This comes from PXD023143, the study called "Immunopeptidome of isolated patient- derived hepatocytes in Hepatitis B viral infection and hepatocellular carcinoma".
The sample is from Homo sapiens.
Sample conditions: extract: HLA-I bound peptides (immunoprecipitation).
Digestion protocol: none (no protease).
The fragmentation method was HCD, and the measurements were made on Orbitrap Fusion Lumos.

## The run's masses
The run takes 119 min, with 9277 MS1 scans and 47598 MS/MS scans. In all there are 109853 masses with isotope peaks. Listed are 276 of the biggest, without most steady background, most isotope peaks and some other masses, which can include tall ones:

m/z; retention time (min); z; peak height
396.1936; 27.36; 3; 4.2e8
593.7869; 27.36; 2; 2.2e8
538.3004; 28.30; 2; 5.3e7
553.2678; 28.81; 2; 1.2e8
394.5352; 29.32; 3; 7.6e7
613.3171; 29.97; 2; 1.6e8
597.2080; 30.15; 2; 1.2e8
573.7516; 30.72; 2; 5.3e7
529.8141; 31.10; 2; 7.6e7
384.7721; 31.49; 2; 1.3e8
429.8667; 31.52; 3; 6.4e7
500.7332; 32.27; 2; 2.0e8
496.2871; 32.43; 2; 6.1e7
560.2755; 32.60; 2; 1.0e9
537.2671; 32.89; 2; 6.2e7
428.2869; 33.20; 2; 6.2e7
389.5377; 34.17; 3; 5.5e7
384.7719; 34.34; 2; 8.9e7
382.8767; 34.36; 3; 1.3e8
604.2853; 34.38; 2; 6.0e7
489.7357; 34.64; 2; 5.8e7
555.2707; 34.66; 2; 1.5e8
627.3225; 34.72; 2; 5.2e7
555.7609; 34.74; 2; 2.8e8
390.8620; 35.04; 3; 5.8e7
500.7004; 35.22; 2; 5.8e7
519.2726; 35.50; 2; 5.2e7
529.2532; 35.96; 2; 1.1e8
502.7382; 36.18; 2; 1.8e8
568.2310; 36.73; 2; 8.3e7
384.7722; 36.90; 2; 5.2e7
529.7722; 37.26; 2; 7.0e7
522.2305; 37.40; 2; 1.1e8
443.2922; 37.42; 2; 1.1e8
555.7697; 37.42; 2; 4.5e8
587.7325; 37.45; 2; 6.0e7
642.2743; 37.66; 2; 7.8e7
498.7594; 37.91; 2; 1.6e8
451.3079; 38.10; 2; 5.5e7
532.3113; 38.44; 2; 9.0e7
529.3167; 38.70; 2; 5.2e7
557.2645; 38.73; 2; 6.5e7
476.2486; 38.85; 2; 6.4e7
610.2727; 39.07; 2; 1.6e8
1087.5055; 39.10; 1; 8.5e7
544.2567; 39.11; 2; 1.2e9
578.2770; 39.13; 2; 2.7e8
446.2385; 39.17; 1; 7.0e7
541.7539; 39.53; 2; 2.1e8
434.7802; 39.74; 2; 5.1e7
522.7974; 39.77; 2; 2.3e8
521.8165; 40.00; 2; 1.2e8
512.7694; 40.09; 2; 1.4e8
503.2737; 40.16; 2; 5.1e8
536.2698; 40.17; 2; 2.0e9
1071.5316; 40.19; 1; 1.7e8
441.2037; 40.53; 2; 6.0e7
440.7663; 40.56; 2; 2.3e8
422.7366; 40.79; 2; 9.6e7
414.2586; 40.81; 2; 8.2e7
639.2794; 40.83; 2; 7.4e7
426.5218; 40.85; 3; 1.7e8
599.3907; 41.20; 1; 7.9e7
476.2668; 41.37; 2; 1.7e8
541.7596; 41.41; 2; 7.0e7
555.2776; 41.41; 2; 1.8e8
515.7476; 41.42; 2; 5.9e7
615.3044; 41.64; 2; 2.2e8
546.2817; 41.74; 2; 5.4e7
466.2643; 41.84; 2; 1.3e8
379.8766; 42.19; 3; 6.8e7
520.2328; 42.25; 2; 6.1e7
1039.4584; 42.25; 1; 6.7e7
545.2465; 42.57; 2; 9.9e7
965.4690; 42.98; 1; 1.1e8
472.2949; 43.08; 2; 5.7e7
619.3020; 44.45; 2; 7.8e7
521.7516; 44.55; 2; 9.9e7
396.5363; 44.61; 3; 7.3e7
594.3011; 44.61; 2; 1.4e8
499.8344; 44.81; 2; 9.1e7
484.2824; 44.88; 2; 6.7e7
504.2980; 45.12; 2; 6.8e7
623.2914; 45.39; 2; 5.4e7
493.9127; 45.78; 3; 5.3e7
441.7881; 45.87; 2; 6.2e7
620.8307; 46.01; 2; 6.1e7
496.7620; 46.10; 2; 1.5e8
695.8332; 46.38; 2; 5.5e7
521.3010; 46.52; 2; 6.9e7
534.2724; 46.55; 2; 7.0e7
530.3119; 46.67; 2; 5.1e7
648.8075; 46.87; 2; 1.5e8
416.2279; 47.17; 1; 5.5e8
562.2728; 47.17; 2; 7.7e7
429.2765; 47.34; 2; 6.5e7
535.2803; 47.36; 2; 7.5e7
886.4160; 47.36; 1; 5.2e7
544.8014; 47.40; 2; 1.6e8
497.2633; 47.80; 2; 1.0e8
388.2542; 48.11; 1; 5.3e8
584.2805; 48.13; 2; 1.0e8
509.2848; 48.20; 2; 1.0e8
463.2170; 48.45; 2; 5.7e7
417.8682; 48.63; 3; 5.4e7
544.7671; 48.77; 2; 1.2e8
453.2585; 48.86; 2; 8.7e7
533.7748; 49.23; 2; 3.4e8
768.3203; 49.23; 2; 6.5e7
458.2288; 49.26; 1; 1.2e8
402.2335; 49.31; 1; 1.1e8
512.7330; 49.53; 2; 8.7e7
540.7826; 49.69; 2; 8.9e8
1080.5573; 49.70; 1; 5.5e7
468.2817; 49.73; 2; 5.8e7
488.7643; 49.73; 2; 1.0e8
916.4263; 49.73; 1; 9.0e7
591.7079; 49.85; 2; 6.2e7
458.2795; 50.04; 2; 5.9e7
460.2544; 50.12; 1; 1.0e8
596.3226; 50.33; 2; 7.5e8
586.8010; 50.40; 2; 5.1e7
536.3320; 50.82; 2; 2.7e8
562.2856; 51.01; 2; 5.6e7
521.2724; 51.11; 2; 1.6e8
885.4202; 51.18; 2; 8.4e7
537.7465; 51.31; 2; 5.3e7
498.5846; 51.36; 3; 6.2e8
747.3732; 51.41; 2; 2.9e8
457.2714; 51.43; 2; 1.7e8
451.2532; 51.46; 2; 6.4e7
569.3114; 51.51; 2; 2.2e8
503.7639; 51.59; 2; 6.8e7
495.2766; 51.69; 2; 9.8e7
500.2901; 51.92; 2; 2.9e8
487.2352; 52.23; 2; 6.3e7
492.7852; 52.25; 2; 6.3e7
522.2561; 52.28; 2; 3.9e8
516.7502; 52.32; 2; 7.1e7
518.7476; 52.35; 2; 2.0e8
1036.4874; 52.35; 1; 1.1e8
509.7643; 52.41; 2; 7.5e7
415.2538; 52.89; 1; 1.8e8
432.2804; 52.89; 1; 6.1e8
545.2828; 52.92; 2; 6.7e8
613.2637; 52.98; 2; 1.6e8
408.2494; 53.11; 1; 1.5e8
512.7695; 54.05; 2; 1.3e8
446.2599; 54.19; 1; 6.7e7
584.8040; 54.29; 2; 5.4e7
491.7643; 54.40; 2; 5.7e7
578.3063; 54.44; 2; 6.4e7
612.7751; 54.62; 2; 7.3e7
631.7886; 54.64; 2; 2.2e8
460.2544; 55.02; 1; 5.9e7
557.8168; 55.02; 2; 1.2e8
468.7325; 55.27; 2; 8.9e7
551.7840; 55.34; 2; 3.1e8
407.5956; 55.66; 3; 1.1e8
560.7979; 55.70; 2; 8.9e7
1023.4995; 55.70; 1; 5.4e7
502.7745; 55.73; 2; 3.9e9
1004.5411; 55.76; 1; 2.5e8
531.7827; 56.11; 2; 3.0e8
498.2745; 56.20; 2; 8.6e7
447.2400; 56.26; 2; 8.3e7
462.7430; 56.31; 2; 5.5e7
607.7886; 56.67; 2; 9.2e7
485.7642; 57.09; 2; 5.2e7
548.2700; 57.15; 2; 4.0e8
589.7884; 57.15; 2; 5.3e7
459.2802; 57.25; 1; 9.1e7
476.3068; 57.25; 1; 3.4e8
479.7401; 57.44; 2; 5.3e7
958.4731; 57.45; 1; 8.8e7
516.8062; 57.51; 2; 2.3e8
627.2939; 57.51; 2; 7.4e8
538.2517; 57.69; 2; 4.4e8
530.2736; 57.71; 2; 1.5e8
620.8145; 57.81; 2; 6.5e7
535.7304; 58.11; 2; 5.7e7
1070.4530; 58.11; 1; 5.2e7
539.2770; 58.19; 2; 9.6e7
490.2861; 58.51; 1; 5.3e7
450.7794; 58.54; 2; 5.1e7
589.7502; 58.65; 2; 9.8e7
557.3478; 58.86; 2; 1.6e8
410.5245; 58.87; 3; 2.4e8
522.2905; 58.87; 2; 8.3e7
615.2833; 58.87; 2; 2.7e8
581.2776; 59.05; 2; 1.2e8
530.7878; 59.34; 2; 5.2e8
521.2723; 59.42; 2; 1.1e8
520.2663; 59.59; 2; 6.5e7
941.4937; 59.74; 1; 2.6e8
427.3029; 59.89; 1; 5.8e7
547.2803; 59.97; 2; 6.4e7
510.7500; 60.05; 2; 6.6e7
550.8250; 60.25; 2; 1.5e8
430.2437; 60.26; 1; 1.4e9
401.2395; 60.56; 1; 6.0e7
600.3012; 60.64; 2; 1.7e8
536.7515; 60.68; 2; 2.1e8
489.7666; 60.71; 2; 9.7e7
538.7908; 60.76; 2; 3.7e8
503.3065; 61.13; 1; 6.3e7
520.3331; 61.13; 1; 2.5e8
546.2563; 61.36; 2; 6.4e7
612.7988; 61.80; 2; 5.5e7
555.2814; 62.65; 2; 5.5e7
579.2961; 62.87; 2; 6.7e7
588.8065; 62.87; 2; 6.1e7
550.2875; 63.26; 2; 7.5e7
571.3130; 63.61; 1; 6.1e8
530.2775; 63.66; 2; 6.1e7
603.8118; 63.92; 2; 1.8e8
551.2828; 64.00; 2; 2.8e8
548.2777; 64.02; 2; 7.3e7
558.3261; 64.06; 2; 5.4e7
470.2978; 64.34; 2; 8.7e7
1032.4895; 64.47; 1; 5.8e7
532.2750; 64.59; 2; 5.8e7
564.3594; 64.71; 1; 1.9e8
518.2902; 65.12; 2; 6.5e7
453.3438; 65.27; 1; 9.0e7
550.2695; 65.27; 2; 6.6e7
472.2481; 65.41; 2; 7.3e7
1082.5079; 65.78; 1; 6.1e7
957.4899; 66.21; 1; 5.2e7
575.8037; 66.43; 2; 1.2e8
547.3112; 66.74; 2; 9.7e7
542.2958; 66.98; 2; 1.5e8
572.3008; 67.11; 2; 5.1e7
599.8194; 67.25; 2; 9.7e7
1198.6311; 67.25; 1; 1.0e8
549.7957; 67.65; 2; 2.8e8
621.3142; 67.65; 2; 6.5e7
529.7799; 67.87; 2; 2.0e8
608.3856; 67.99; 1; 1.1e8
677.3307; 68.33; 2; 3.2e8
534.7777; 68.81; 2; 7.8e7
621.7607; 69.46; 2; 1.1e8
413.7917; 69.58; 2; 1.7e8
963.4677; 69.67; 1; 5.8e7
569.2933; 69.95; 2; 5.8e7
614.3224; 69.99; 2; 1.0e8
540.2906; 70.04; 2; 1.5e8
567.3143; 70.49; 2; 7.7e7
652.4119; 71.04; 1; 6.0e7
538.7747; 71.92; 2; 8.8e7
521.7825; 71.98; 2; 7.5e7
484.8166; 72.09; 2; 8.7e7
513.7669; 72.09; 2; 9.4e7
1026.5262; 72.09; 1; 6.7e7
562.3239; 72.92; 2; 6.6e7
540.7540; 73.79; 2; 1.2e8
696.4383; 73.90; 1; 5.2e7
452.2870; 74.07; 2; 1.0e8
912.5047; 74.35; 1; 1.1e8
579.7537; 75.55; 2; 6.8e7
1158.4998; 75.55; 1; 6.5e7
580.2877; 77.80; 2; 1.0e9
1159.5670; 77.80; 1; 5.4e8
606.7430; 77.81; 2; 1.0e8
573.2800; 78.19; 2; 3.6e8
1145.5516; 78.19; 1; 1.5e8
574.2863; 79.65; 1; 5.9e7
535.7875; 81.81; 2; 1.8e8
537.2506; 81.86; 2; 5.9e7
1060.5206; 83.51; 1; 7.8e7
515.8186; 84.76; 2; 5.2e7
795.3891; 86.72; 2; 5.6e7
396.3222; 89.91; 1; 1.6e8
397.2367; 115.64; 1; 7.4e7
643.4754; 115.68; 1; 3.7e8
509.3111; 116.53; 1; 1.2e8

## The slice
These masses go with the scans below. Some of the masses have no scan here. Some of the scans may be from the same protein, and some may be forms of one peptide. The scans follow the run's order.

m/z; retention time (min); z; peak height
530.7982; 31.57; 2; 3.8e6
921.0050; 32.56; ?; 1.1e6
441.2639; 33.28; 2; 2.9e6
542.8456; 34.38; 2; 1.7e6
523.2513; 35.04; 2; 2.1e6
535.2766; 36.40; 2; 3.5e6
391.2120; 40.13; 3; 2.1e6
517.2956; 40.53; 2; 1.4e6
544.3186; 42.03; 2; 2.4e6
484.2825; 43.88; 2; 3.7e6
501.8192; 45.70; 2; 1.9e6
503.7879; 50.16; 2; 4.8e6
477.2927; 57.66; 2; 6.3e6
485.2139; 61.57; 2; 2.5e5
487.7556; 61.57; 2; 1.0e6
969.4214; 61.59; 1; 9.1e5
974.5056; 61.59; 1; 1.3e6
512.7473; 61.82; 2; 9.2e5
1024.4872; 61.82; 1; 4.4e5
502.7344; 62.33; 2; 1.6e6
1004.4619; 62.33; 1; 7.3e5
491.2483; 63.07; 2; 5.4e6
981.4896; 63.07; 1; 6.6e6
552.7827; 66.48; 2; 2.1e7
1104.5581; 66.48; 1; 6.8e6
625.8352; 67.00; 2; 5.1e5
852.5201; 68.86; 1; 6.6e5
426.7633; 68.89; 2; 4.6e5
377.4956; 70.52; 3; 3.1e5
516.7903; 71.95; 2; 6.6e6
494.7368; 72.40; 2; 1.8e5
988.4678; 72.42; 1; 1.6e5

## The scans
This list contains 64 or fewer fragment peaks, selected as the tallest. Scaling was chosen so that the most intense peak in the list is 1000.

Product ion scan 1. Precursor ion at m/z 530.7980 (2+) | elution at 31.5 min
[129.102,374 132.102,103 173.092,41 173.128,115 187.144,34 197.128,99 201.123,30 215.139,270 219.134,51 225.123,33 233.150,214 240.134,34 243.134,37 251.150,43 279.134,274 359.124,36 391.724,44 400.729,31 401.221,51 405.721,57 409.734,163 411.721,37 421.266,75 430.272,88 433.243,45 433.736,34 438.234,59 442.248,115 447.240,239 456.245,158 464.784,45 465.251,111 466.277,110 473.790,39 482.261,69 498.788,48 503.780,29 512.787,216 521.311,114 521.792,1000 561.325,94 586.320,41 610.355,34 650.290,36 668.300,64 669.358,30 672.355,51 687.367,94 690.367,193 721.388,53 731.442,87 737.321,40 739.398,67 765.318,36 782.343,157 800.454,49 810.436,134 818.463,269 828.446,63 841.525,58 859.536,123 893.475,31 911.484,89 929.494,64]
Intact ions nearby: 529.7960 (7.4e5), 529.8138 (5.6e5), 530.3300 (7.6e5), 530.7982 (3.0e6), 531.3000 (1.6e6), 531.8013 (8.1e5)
What each peak is: y1 132.102; int(AT) 173.092; a2 215.139; b2-H2O 225.123; y2 233.150; b2 243.134; y7-H2O(2+) 400.729; y7-NH3(2+) 401.221; b7-H2O(2+) 405.721; y7(2+) 409.734; b8-H2O(2+) 456.245; b8(2+) 465.251; y8(2+) 466.277; b4-H2O 482.261; precursor-H2O(2+) 521.792; y5 561.325; b5-H2O 610.355; y6-H2O 672.355; y6 690.367; b6-H2O 739.398; y7-H2O 800.454; b7-H2O 810.436; y7 818.463; b7 828.446; b8-H2O 911.484; b8 929.494
Match: ELKEKEATL (99%)

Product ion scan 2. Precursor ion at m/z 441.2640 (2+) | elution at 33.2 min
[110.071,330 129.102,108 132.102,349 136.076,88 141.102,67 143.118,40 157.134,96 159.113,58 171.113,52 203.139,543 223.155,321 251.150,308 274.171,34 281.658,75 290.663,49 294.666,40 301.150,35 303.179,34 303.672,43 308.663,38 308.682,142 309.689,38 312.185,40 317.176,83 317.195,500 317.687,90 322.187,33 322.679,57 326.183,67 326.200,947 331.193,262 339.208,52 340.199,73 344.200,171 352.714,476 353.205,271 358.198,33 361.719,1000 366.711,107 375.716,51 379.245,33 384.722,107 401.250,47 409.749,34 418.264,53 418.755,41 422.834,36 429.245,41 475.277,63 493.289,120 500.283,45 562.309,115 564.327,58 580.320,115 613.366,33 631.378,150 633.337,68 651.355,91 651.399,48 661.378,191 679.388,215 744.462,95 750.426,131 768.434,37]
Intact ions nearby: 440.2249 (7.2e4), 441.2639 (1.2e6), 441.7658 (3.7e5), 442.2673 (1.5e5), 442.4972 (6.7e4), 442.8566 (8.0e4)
What each peak is: Imm-H 110.071; y1 132.102; int(VA-CO) 143.118; int(VA) 171.113; y2 203.139; a2 223.155; b2 251.150; b5-H2O(2+) 281.658; b5(2+) 290.663; int(NSV) 301.150; b6-H2O(2+) 331.193; b6(2+) 340.199; b7-H2O(2+) 366.711; b7(2+) 375.716; b3 379.245; int(KNSV) 429.245; b4-H2O 475.277; b4 493.289; b5-H2O 562.309; b5 580.320; y6-H2O 613.366; y6 631.378; b6-H2O 661.378; b6 679.388; y7 744.462; b7 750.426
Match: HIKNSVAL (99%)

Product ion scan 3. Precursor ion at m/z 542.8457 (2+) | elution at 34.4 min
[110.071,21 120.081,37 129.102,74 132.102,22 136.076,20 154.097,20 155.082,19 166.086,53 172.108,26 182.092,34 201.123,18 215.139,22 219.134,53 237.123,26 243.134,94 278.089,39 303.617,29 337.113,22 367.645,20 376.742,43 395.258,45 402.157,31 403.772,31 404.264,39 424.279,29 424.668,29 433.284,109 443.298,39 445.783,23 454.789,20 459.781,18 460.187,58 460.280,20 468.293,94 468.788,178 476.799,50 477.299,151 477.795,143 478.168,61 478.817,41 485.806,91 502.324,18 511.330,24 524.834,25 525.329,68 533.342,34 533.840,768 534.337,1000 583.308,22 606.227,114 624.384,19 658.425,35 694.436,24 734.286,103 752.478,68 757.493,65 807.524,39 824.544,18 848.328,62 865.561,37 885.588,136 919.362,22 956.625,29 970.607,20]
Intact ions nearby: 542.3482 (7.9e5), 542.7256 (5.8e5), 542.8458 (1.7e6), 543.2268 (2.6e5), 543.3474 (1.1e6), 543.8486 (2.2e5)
What each peak is: y1 132.102; a2 172.108; b2-H2O 182.092; y2-H2O 243.134; b7-H2O(2+) 403.772; b7-NH3(2+) 404.264; y7(2+) 443.298; b8-H2O(2+) 468.293; b8-NH3(2+) 468.788; b8(2+) 477.299; y8(2+) 478.817; y4 502.324; precursor-H2O(2+) 533.840; precursor-NH3(2+) 534.337; y5 658.425; b6-NH3 694.436; y6 757.493; b7-NH3 807.524; b7 824.544; y7 885.588; y8 956.625
Match: QAKVRKLEL (99%)

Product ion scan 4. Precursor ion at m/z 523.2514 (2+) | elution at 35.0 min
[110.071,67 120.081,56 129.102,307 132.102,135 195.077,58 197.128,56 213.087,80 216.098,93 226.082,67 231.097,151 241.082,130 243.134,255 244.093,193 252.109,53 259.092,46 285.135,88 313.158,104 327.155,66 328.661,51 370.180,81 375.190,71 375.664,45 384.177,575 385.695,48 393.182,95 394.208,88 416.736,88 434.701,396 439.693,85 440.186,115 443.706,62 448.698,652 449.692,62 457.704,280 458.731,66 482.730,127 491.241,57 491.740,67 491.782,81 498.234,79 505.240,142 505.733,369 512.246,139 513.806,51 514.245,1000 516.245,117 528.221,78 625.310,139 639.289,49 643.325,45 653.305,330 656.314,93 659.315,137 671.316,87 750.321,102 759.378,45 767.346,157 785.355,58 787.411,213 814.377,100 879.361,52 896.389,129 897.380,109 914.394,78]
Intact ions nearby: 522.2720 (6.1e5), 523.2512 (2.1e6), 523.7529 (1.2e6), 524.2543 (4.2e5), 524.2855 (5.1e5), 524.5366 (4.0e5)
What each peak is: Imm-H 110.071; Imm-F 120.081; y1 132.102; int(NE-CO) 216.098; int(NE-H2O) 226.082; a2 231.097; b2-H2O 241.082; y2-H2O 243.134; int(NE) 244.093; int(HN) 252.109; b2 259.092; int(FH) 285.135; b5-H2O(2+) 327.155; y3 375.190; b6-H2O(2+) 384.177; y6-NH3(2+) 385.695; b6(2+) 393.182; y6(2+) 394.208; b7-H2O(2+) 448.698; b7(2+) 457.704; y7(2+) 458.731; y4 512.246; precursor-H2O(2+) 514.245; b4-H2O 516.245; int(FHNE) 528.221; b5-H2O 653.305; y5 659.315; b5 671.316; b6-H2O 767.346; b6 785.355; y6 787.411; b7-H2O 896.389; b7-NH3 897.380; b7 914.394
Match: EEKFHNEL (99%)

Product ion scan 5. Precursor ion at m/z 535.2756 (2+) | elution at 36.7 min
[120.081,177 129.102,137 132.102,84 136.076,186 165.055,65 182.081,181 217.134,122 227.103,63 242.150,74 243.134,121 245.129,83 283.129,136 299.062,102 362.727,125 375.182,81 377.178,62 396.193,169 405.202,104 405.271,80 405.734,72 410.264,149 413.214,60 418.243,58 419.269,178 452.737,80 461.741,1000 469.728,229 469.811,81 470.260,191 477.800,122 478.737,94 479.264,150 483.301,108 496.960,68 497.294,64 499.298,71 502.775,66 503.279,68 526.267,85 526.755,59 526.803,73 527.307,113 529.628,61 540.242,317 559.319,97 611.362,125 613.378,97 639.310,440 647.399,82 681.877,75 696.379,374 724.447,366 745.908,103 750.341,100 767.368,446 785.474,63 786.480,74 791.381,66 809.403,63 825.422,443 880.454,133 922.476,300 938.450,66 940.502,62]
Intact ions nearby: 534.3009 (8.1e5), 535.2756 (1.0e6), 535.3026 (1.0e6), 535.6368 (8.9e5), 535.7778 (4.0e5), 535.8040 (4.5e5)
What each peak is: Imm-F 120.081; y1 132.102; a2 217.134; int(PE) 227.103; y2-H2O 243.134; b2 245.129; b7(2+) 405.202; y7(2+) 413.214; y8-H2O(2+) 452.737; y8(2+) 461.741; b8(2+) 469.728; precursor-H2O(2+) 526.267; y5 559.319; y6 696.379; b7 809.403; y7 825.422; y8 922.476; b8 938.450
Match: FPEHRAAEI (99%)

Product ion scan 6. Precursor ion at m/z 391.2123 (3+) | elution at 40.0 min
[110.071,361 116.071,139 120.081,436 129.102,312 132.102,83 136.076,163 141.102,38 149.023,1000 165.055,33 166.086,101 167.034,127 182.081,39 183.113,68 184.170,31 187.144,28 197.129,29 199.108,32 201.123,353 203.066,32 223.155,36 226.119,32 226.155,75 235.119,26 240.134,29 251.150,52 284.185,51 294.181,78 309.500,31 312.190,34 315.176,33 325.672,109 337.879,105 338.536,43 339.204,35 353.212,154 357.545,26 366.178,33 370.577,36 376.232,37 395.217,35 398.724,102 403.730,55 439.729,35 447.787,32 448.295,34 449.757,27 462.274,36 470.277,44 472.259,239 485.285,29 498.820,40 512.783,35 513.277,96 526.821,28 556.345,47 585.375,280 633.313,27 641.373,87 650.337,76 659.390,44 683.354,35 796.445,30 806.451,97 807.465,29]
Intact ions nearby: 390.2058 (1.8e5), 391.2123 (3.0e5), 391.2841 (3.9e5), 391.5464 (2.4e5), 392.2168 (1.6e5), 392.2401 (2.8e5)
What each peak is: Imm-H 110.071; Imm-F 120.081; y1 166.086; a2 201.123; y2 294.181; y7(3+) 315.176; b5(2+) 325.672; b3 366.178; y6-NH3(2+) 395.217; y6(2+) 403.730; b7(2+) 439.729; y7(2+) 472.259; int(QRID) 513.277; b5-NH3 633.313; b5 650.337; y6 806.451
Match: DLHQRIDKF (99%)

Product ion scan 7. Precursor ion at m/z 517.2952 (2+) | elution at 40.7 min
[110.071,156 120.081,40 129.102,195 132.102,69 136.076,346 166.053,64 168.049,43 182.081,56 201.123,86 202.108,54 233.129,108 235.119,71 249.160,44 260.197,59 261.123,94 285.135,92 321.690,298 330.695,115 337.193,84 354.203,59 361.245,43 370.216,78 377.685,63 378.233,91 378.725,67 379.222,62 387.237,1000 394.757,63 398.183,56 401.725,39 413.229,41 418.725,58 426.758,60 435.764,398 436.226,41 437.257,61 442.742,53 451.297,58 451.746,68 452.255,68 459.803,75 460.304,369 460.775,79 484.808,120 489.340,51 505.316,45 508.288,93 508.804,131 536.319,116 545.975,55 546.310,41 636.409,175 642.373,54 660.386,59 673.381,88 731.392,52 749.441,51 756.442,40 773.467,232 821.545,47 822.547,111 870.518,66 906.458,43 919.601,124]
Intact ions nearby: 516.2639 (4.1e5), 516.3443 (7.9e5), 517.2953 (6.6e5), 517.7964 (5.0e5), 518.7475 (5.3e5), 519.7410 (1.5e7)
What each peak is: Imm-H 110.071; Imm-F 120.081; y1 132.102; Imm-Y 136.076; a2 233.129; int(PH) 235.119; y2 260.197; b2 261.123; int(HF) 285.135; y3 361.245; y6-H2O(2+) 378.233; y6-NH3(2+) 378.725; y6(2+) 387.237; b3 398.183; int(HFK) 413.229; y7-H2O(2+) 426.758; y7(2+) 435.764; b7-H2O(2+) 442.742; b7(2+) 451.746; y4 489.340; int(FKTK) 505.316; precursor-H2O(2+) 508.288; y5 636.409; y6-NH3 756.442; y6 773.467; y7 870.518
Match: YPHFKTKI (99%)

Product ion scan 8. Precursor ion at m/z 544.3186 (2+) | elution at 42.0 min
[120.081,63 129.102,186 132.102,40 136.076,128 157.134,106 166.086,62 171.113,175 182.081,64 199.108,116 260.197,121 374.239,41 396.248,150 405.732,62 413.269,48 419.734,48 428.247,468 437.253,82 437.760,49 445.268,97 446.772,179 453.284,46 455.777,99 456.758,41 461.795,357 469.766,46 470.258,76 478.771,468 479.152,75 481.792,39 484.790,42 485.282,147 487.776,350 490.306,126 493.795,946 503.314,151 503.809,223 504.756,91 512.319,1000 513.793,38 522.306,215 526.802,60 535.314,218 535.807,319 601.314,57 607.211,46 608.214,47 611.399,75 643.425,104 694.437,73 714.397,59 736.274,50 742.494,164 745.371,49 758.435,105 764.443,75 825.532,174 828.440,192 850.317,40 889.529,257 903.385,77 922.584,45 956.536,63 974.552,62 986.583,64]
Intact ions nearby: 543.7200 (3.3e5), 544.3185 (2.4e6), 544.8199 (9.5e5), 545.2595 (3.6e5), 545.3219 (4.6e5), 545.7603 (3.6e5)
What each peak is: y1 132.102; a2 171.113; b2 199.108; y2 260.197; y3 374.239; y7-CH4SO(2+) 413.269; y7(2+) 445.268; y8-CH4SO(2+) 461.795; b8-H2O(2+) 469.766; b8-NH3(2+) 470.258; b8(2+) 478.771; y8-NH3(2+) 485.282; y8(2+) 493.795; precursor-CH4SO(2+) 512.319; precursor-H2O(2+) 535.314; precursor-NH3(2+) 535.807; b5 601.314; y5 643.425; b6 714.397; y6 742.494; b7-CH4SO 764.443; y7-CH4SO 825.532; b7 828.440; y7 889.529; y8-CH4SO 922.584; b8 956.536; y8 986.583
Match: TPM[Oxidation]VRINKI (99%)

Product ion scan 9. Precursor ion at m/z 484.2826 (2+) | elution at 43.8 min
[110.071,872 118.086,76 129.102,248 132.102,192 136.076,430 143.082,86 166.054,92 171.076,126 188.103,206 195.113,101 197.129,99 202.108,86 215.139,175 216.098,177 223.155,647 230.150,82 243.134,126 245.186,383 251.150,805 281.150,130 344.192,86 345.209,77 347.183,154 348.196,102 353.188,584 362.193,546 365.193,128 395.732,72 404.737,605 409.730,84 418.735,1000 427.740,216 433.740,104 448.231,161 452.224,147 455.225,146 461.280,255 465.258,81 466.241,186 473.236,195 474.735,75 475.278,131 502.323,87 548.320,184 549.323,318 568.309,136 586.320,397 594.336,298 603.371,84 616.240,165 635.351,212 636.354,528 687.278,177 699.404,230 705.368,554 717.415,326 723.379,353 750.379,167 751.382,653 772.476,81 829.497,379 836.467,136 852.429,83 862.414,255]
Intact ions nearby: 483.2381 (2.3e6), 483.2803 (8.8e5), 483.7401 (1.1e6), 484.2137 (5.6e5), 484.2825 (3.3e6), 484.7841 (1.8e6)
What each peak is: Imm-H 110.071; y1 132.102; int(NT-CO) 188.103; int(EL-CO) 215.139; int(NT) 216.098; a2 223.155; int(TK) 230.150; int(EL) 243.134; y2 245.186; b2 251.150; int(NTK) 344.192; b3-H2O 347.183; b6-H2O(2+) 353.188; b6(2+) 362.193; b3 365.193; b7-H2O(2+) 409.730; b7(2+) 418.735; b4-H2O 448.231; b4 466.241; int(NTKE) 473.236; precursor-H2O(2+) 475.278; y4 502.323; b5 594.336; y5 603.371; y6-H2O 699.404; b6-H2O 705.368; y6 717.415; b6 723.379; b7 836.467
Match: HLNTKELL (99%)

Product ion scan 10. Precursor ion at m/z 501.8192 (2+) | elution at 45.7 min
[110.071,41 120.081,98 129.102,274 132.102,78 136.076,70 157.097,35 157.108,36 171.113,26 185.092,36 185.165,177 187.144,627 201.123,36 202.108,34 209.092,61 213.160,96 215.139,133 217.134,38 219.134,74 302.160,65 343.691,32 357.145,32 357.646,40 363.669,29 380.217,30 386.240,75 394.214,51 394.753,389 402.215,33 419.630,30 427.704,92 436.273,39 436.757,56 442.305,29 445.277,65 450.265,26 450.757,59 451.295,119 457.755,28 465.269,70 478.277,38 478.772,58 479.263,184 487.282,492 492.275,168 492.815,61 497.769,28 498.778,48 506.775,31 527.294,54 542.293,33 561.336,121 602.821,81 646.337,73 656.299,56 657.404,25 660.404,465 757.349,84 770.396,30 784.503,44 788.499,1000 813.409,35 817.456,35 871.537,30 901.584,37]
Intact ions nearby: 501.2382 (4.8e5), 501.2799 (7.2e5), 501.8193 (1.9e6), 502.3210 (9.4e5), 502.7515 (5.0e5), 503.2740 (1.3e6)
What each peak is: y1 132.102; a2 187.144; y2-H2O 201.123; b2 215.139; y2 219.134; y7-NH3(2+) 386.240; y7(2+) 394.753; b8(2+) 436.273; b4 442.305; y8(2+) 451.295; precursor-H2O(2+) 492.815; y5 561.336; y6 660.404; b7 784.503; y7 788.499; b8 871.537; y8 901.584
Match: TLKVRVSSL (99%)

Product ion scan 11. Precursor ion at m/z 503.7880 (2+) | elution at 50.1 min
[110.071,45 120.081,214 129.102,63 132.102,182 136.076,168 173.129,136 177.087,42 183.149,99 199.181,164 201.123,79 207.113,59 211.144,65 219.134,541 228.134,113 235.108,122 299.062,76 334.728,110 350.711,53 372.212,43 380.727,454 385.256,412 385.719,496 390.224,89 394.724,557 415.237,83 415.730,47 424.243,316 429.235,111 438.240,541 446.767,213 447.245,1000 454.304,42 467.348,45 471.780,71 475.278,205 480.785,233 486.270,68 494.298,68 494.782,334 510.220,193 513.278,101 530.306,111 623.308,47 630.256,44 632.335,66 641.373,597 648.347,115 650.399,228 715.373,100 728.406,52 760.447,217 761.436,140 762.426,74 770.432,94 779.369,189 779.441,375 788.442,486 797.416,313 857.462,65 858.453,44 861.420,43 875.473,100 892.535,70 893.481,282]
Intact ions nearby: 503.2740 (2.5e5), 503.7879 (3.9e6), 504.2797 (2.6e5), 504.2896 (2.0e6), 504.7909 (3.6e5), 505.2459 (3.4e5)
What each peak is: Imm-F 120.081; y1 132.102; y2-H2O 201.123; int(FS-CO) 207.113; y2 219.134; b3 228.134; int(FS) 235.108; b7-H2O(2+) 385.719; y6(2+) 390.224; b7(2+) 394.724; b8-H2O(2+) 429.235; b8(2+) 438.240; y7(2+) 446.767; y8(2+) 475.278; y4 494.298; precursor-H2O(2+) 494.782; b5 513.278; b6 641.373; y5 650.399; a7 760.447; y6-H2O 761.436; b7-H2O 770.432; y6 779.441; b7 788.442; b8-H2O 857.462; b8-NH3 858.453; b8 875.473
Match: GGLERKFSL (99%)

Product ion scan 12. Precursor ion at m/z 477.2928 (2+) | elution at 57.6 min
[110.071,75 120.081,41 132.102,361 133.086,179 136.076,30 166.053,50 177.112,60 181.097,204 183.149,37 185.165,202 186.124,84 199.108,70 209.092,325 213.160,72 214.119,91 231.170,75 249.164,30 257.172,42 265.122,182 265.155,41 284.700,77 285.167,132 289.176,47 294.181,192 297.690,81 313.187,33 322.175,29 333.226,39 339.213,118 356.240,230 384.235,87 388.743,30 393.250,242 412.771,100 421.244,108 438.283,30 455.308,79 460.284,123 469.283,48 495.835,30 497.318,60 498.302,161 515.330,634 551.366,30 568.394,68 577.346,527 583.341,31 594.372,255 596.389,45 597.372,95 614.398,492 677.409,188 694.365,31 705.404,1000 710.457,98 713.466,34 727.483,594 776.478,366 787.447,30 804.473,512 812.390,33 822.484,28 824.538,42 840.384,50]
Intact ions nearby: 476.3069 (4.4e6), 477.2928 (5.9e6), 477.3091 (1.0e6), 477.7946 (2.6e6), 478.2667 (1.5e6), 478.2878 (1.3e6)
What each peak is: y1 132.102; a2 199.108; b2-H2O 209.092; y2-H2O 213.160; y2 231.170; int(RQ-CO) 257.172; int(RQ) 285.167; b5-H2O(2+) 289.176; b3-H2O 322.175; int(VRQ) 384.235; y7(2+) 412.771; b4-H2O 421.244; y4-H2O 497.318; y4-NH3 498.302; y4 515.330; b5-H2O 577.346; int(PLVRQ) 594.372; y5-NH3 597.372; y5 614.398; b6-H2O 705.404; y6-NH3 710.457; y6 727.483; b7-H2O 804.473; b7 822.484; y7 824.538
Match: EPLVRQVL (98%)

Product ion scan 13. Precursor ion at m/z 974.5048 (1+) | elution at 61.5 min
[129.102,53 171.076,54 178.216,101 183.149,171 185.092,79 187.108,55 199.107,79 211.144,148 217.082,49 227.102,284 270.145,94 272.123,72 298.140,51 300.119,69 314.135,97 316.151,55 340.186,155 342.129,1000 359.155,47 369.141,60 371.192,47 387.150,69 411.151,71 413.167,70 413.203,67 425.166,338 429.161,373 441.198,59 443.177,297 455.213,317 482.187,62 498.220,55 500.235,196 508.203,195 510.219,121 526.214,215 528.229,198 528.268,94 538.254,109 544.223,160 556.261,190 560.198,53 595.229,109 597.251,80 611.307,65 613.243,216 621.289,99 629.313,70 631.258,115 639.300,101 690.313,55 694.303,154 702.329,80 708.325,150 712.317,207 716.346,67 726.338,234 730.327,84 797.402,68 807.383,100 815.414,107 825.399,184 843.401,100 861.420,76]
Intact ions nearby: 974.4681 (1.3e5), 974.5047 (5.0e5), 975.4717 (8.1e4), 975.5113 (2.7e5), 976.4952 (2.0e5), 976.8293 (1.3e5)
What each peak is: a2 183.149; b2 211.144; b3 340.186; int(PED) 342.129; int(PEDT) 443.177; b4 455.213; a5 528.268; b5-H2O 538.254; int(PEDTT) 544.223; b5 556.261; int(PEDTTS) 631.258; b6-H2O 639.300; a8 815.414; b8-H2O 825.399; b8 843.401; y8 861.420
Match: LPEDTTSVL (99%)

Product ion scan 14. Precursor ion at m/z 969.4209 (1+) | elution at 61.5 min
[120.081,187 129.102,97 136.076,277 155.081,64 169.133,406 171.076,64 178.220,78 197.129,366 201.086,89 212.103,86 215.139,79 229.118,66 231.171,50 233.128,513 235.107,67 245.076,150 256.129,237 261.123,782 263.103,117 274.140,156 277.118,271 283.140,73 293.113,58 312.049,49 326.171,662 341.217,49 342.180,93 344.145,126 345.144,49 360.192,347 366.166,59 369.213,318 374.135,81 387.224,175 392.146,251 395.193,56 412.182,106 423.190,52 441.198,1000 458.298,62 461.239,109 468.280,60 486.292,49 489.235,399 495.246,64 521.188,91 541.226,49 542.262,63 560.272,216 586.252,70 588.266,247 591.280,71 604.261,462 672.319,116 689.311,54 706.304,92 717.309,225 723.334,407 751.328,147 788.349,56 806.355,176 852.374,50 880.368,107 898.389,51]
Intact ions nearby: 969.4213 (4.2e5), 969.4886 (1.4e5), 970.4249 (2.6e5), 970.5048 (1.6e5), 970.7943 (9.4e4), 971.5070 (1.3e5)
What each peak is: Imm-F 120.081; Imm-Y 136.076; y2-H2O 201.086; a2 233.128; b2 261.123; int(PVE) 326.171; int(VED) 344.145; b3 360.192; y3 366.166; int(EDF-H2O) 374.135; int(EDF) 392.146; int(PVED) 441.198; a4 461.239; b4 489.235; int(EDFE) 521.188; b5-H2O 586.252; int(PVEDF) 588.266; b5 604.261; int(PVEDFE) 717.309; a6 723.334; b6 751.328; y7-H2O 788.349; y7 806.355; a7 852.374; b7 880.368
Match: YPVEDFEA (99%)

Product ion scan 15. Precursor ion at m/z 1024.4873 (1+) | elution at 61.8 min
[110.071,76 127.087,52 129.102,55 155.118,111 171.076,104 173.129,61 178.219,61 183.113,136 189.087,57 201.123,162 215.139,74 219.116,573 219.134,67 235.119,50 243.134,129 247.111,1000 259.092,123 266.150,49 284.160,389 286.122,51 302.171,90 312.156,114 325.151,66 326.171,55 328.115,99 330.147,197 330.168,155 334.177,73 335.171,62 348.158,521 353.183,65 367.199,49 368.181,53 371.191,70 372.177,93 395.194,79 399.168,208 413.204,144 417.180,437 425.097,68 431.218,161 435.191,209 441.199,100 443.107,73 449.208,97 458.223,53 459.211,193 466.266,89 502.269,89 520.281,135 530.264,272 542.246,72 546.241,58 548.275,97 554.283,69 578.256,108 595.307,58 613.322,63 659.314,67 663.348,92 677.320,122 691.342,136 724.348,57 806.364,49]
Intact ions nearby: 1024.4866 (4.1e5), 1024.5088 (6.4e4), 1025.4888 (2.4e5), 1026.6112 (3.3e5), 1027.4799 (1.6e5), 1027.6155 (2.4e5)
What each peak is: int(TS-H2O) 171.076; b2-CH4SO 183.113; int(TS) 189.087; y2-H2O 201.123; int(LE-CO) 215.139; a2 219.116; y2 219.134; int(LE) 243.134; b2 247.111; int(EE) 259.092; b3-CH4SO 284.160; int(TSL) 302.171; y3-H2O 330.168; b3 348.158; b4-CH4SO 371.191; int(LEE) 372.177; b4-H2O 417.180; b4 435.191; y4-H2O 459.211; a5 520.281; b5-H2O 530.264; b5 548.275; b6-CH4SO 613.322; b6 677.320; b7 806.364
Match: M[Oxidation]VTSLEESL (99%)

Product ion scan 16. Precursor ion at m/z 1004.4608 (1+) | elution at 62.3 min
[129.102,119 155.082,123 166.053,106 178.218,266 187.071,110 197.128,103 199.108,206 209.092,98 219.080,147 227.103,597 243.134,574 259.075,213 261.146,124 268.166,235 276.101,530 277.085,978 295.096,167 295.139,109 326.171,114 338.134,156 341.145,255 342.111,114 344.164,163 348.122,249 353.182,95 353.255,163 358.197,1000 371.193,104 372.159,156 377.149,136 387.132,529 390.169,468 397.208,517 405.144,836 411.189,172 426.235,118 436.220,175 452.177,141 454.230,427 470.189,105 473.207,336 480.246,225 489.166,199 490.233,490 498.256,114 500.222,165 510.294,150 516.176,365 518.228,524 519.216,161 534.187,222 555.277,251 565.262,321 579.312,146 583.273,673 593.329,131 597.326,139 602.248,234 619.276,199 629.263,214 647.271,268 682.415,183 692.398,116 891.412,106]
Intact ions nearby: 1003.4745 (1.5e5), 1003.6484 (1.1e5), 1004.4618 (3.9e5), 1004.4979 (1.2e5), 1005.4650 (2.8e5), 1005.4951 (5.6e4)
What each peak is: y2-H2O 243.134; y2 261.146; b3 276.101; b4-CH4SO 341.145; int(AM[Oxidation]E) 348.122; y3 358.197; int(M[Oxidation]EL-H2O) 372.159; a4 377.149; b4-H2O 387.132; int(M[Oxidation]EL) 390.169; b4 405.144; b5-CH4SO 454.230; a5 490.233; b5-H2O 500.222; b5 518.228; int(M[Oxidation]ELE) 519.216; b6-CH4SO 583.273; a6 619.276; b6-H2O 629.263; b6 647.271
Match: GAM[Oxidation]ELEPEL (99%)

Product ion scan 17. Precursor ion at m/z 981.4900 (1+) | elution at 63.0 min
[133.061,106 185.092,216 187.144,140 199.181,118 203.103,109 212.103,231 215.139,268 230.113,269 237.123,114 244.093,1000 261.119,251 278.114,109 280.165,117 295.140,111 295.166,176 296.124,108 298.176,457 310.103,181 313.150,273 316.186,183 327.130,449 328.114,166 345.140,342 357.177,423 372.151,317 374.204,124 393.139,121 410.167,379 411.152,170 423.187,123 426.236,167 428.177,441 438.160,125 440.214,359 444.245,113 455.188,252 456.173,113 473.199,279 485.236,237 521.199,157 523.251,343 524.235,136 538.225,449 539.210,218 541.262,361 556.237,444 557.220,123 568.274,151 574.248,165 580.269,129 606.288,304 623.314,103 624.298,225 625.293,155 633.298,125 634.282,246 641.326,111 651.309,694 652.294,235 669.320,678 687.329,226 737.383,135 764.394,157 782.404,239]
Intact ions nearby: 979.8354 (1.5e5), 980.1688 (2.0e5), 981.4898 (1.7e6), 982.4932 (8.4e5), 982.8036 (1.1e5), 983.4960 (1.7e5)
What each peak is: b3 244.093; y2 295.166; int(TTL-H2O) 298.176; int(TTL) 316.186; int(DQT-H2O) 327.130; int(DQT) 345.140; b4 372.151; int(QTTL) 444.245; b5-H2O 455.188; b5-NH3 456.173; b5 473.199; b6-H2O 556.237; b6-NH3 557.220; b6 574.248; b7-H2O 669.320; b7 687.329; b8-H2O 782.404
Match: GADQTTLLY (99%)

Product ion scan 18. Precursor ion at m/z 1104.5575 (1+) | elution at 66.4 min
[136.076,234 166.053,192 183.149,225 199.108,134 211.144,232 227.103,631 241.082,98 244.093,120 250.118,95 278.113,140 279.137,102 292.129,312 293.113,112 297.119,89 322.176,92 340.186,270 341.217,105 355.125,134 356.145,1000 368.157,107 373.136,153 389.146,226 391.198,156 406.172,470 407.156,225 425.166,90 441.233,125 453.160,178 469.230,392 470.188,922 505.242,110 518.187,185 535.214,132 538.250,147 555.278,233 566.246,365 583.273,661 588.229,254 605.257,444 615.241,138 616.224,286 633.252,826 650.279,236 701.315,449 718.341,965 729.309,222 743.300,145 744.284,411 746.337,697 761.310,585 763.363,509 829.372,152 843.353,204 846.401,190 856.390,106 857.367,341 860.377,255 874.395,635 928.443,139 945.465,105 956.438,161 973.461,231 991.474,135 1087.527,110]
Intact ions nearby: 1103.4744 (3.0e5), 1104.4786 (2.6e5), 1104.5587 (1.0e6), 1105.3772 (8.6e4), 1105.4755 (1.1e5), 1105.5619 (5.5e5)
What each peak is: Imm-Y 136.076; a2 183.149; b2 211.144; b3 340.186; y3-H2O 341.217; int(EEN-H2O) 355.125; int(PEE) 356.145; int(EEN) 373.136; int(ENY-H2O) 389.146; int(YQV) 391.198; int(NYQ) 406.172; int(ENY) 407.156; a4 441.233; b4 469.230; int(PEEN) 470.188; int(NYQV) 505.242; int(ENYQ) 535.214; a5 555.278; b5-NH3 566.246; b5 583.273; int(PEENY) 633.252; a6 718.341; b6-NH3 729.309; b6 746.337; int(PEENYQ) 761.310; a7 846.401; b7-H2O 856.390; b7-NH3 857.367; b7 874.395; a8 945.465; b8-NH3 956.438; b8 973.461; y8 991.474; precursor-NH3 1087.527
Match: LPEENYQVL (99%)

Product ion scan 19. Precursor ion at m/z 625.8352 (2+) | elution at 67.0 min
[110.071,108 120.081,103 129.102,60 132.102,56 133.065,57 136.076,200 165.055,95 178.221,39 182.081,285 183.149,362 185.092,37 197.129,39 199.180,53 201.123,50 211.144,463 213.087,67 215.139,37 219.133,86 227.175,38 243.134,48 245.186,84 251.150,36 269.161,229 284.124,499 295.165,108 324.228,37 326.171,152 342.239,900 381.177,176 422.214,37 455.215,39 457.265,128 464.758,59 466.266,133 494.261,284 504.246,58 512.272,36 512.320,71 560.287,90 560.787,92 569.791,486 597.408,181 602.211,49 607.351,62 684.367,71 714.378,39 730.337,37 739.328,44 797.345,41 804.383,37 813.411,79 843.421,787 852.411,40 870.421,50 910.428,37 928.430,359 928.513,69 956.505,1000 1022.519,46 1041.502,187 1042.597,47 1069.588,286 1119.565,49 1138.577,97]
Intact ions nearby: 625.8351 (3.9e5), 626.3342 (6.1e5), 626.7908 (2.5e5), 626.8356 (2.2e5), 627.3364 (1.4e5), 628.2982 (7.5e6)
What each peak is: Imm-Y 136.076; y1 182.081; b2-H2O 197.129; b2 215.139; y2 295.165; b3-H2O 326.171; b7(2+) 422.214; y9-H2O(2+) 560.287; y9-H2O(2+) isotope 560.787; b6 714.378; b7 843.421; a8 928.513; b8 956.505; b9 1069.588; y9-H2O 1119.565
Match: LTERDVELLY (99%)
Probably mixed in: LPIDESNTIHL (2+, m/z 626.33): y1 132.102; b2 211.144; y2 269.161; b3 324.228; y6 684.367; y7 813.411; b8 870.421; y10 1138.577

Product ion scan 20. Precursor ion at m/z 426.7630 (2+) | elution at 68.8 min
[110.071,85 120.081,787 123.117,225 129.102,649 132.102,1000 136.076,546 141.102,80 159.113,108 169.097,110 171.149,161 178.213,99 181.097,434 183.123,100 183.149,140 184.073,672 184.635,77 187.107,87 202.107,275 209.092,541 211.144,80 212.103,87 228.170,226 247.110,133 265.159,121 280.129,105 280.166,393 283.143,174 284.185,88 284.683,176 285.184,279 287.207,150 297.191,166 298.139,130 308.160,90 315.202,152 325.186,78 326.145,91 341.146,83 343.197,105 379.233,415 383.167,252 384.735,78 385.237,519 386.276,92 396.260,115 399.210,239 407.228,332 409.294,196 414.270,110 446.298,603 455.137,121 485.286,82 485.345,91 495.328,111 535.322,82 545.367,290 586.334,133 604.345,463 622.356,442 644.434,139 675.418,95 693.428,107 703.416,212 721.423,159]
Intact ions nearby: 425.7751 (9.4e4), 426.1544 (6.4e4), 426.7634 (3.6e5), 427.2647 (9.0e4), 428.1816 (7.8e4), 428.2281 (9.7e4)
What each peak is: y1 132.102; a2 181.097; b2 209.092; a3 280.166; int(VKS-H2O) 297.191; b3 308.160; int(VKS) 315.202; a4 379.233; b4 407.228; int(VVKS) 414.270; y4 446.298; b5 535.322; y5 545.367; b6-H2O 604.345; b6 622.356; y6 644.434; a7 693.428; b7-H2O 703.416; b7 721.423
Match: [Gln->pyro-Glu]-QPVVKSVL (99%)

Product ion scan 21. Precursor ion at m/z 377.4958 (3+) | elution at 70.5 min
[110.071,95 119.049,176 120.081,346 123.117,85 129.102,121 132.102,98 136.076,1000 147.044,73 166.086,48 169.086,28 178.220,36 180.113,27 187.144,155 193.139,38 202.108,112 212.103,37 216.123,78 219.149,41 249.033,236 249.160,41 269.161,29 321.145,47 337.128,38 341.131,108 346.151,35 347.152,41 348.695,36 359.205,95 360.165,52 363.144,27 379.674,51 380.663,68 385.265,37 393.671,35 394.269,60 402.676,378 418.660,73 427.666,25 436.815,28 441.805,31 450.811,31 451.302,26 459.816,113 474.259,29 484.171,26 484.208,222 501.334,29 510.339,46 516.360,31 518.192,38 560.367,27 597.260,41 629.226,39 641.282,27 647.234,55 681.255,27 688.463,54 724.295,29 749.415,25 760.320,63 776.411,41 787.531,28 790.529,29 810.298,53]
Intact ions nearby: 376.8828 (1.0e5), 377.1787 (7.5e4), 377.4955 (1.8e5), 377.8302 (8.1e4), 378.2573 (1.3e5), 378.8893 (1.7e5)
What each peak is: none made
Match: no peptide assigned

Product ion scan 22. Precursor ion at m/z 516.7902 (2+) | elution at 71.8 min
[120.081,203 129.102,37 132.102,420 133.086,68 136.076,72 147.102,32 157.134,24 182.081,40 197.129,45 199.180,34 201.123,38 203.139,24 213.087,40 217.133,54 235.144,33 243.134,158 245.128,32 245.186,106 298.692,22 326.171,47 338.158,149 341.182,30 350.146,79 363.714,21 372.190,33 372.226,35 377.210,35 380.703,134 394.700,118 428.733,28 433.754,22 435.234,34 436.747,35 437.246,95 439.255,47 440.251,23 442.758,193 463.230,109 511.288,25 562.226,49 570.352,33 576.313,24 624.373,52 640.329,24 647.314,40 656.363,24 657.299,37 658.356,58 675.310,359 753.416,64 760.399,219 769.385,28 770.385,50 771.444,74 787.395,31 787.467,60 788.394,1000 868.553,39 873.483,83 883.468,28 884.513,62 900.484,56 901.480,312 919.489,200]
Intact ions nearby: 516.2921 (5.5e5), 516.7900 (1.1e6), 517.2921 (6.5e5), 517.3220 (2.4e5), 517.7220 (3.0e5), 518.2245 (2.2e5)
What each peak is: y1 132.102; int(PD) 213.087; y2 245.186; b3 326.171; b6(2+) 338.158; int(PDH) 350.146; b7(2+) 394.700; a4 435.234; int(PDLL) 439.255; b4 463.230; int(PDHPD) 562.226; y5 570.352; a6 647.314; b6-H2O 657.299; b6 675.310; a7 760.399; b7-H2O 770.385; b7 788.394; a8 873.483; b8-H2O 883.468; b8 901.480; y8 919.489
Match: IPDHPDLLL (99%)

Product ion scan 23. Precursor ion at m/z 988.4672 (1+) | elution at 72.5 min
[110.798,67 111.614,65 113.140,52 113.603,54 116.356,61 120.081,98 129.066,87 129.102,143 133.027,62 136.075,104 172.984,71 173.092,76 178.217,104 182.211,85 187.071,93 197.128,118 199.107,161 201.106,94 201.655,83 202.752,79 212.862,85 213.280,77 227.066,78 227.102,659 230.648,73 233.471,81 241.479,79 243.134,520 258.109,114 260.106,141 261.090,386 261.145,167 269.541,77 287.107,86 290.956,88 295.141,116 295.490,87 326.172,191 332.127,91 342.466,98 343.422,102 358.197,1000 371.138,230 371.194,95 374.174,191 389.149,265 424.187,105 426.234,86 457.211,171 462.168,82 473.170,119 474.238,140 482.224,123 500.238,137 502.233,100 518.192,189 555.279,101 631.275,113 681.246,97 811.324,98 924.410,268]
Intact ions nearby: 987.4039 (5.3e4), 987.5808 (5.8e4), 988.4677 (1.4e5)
Against scan 16, the neutral mass is about 15.99 Da lighter. The peaks in common include that scan's y2 and y3. Moved by the same mass: scan 16's b3 to 260.106, b4 to 389.149, b5 to 502.233, b6 to 631.275.
What each peak is: b2 129.066; y2-H2O 243.134; b3 260.106; y2 261.145; int(AME) 332.127; y3 358.197; b4-H2O 371.138; int(MEL) 374.174; b4 389.149; a5 474.238; b5 502.233; b6 631.275
Match: GAMELEPEL (99%)

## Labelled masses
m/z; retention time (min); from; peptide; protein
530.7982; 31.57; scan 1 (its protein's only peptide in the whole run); ELKEKEATL; ANKRD44 (rests on one peptide)
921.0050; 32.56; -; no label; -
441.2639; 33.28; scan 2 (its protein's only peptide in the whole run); HIKNSVAL; ADGRA2 (rests on one peptide)
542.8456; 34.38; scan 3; QAKVRKLEL; TPR
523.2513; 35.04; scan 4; EEKFHNEL; TPR
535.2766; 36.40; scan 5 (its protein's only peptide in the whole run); FPEHRAAEI; LSS (rests on one peptide)
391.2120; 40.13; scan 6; DLHQRIDKF; EPHX1
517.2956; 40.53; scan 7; YPHFKTKI; EPHX1
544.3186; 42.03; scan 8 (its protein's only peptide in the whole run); TPM[Oxidation]VRINKI; CBS (rests on one peptide)
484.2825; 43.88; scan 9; HLNTKELL; TPR
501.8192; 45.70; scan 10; TLKVRVSSL; RECQL5
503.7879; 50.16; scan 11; GGLERKFSL; EPHX1
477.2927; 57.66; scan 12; EPLVRQVL; SUPT6H
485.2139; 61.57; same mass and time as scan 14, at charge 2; YPVEDFEA; FRYL (or a close relative)
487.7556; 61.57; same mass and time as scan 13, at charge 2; LPEDTTSVL; FRYL
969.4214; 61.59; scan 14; YPVEDFEA; FRYL (or a close relative)
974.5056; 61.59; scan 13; LPEDTTSVL; FRYL
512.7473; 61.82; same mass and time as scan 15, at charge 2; M[Oxidation]VTSLEESL; TPR
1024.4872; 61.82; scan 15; M[Oxidation]VTSLEESL; TPR
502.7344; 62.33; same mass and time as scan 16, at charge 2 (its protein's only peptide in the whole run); GAM[Oxidation]ELEPEL; CRLF3 (rests on one peptide)
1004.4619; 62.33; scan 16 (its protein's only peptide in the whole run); GAM[Oxidation]ELEPEL; CRLF3 (rests on one peptide)
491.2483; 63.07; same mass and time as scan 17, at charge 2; GADQTTLLY; FRYL
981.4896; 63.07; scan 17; GADQTTLLY; FRYL
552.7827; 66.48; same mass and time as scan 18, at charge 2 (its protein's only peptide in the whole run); LPEENYQVL; ARHGAP1 (rests on one peptide)
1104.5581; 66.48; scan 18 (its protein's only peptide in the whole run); LPEENYQVL; ARHGAP1 (rests on one peptide)
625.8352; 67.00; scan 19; LTERDVELLY; EPHX1
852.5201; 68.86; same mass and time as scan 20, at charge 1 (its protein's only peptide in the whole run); [Gln->pyro-Glu]-QPVVKSVL; DCDC2 (rests on one peptide)
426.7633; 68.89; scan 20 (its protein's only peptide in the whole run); [Gln->pyro-Glu]-QPVVKSVL; DCDC2 (rests on one peptide)
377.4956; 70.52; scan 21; no label; -
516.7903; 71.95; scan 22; IPDHPDLLL; FRYL
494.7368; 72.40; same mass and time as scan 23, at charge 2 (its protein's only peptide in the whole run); GAMELEPEL; CRLF3 (rests on one peptide)
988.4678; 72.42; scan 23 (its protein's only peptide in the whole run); GAMELEPEL; CRLF3 (rests on one peptide)

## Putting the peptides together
- Scans 3, 4, 9 and 15: 4 peptides of Nucleoprotein TPR (TPR, P12270). These scans cover residues 272-279, 887-894, 968-976 and 1294-1302 of its 2363 residues.
- Scans 6, 7, 11 and 19: 4 peptides of Epoxide hydrolase 1 (EPHX1, P07099). These scans cover residues 62-70, 113-120, 274-283 and 343-351 of its 455 residues.
- Scans 13, 14, 17 and 22: 4 peptides of Protein furry homolog-like (FRYL, O94915). These scans cover residues 234-241, 750-758, 2518-2526 and 2561-2569 of its 3013 residues. 1 of the peptides could also come from a close relative.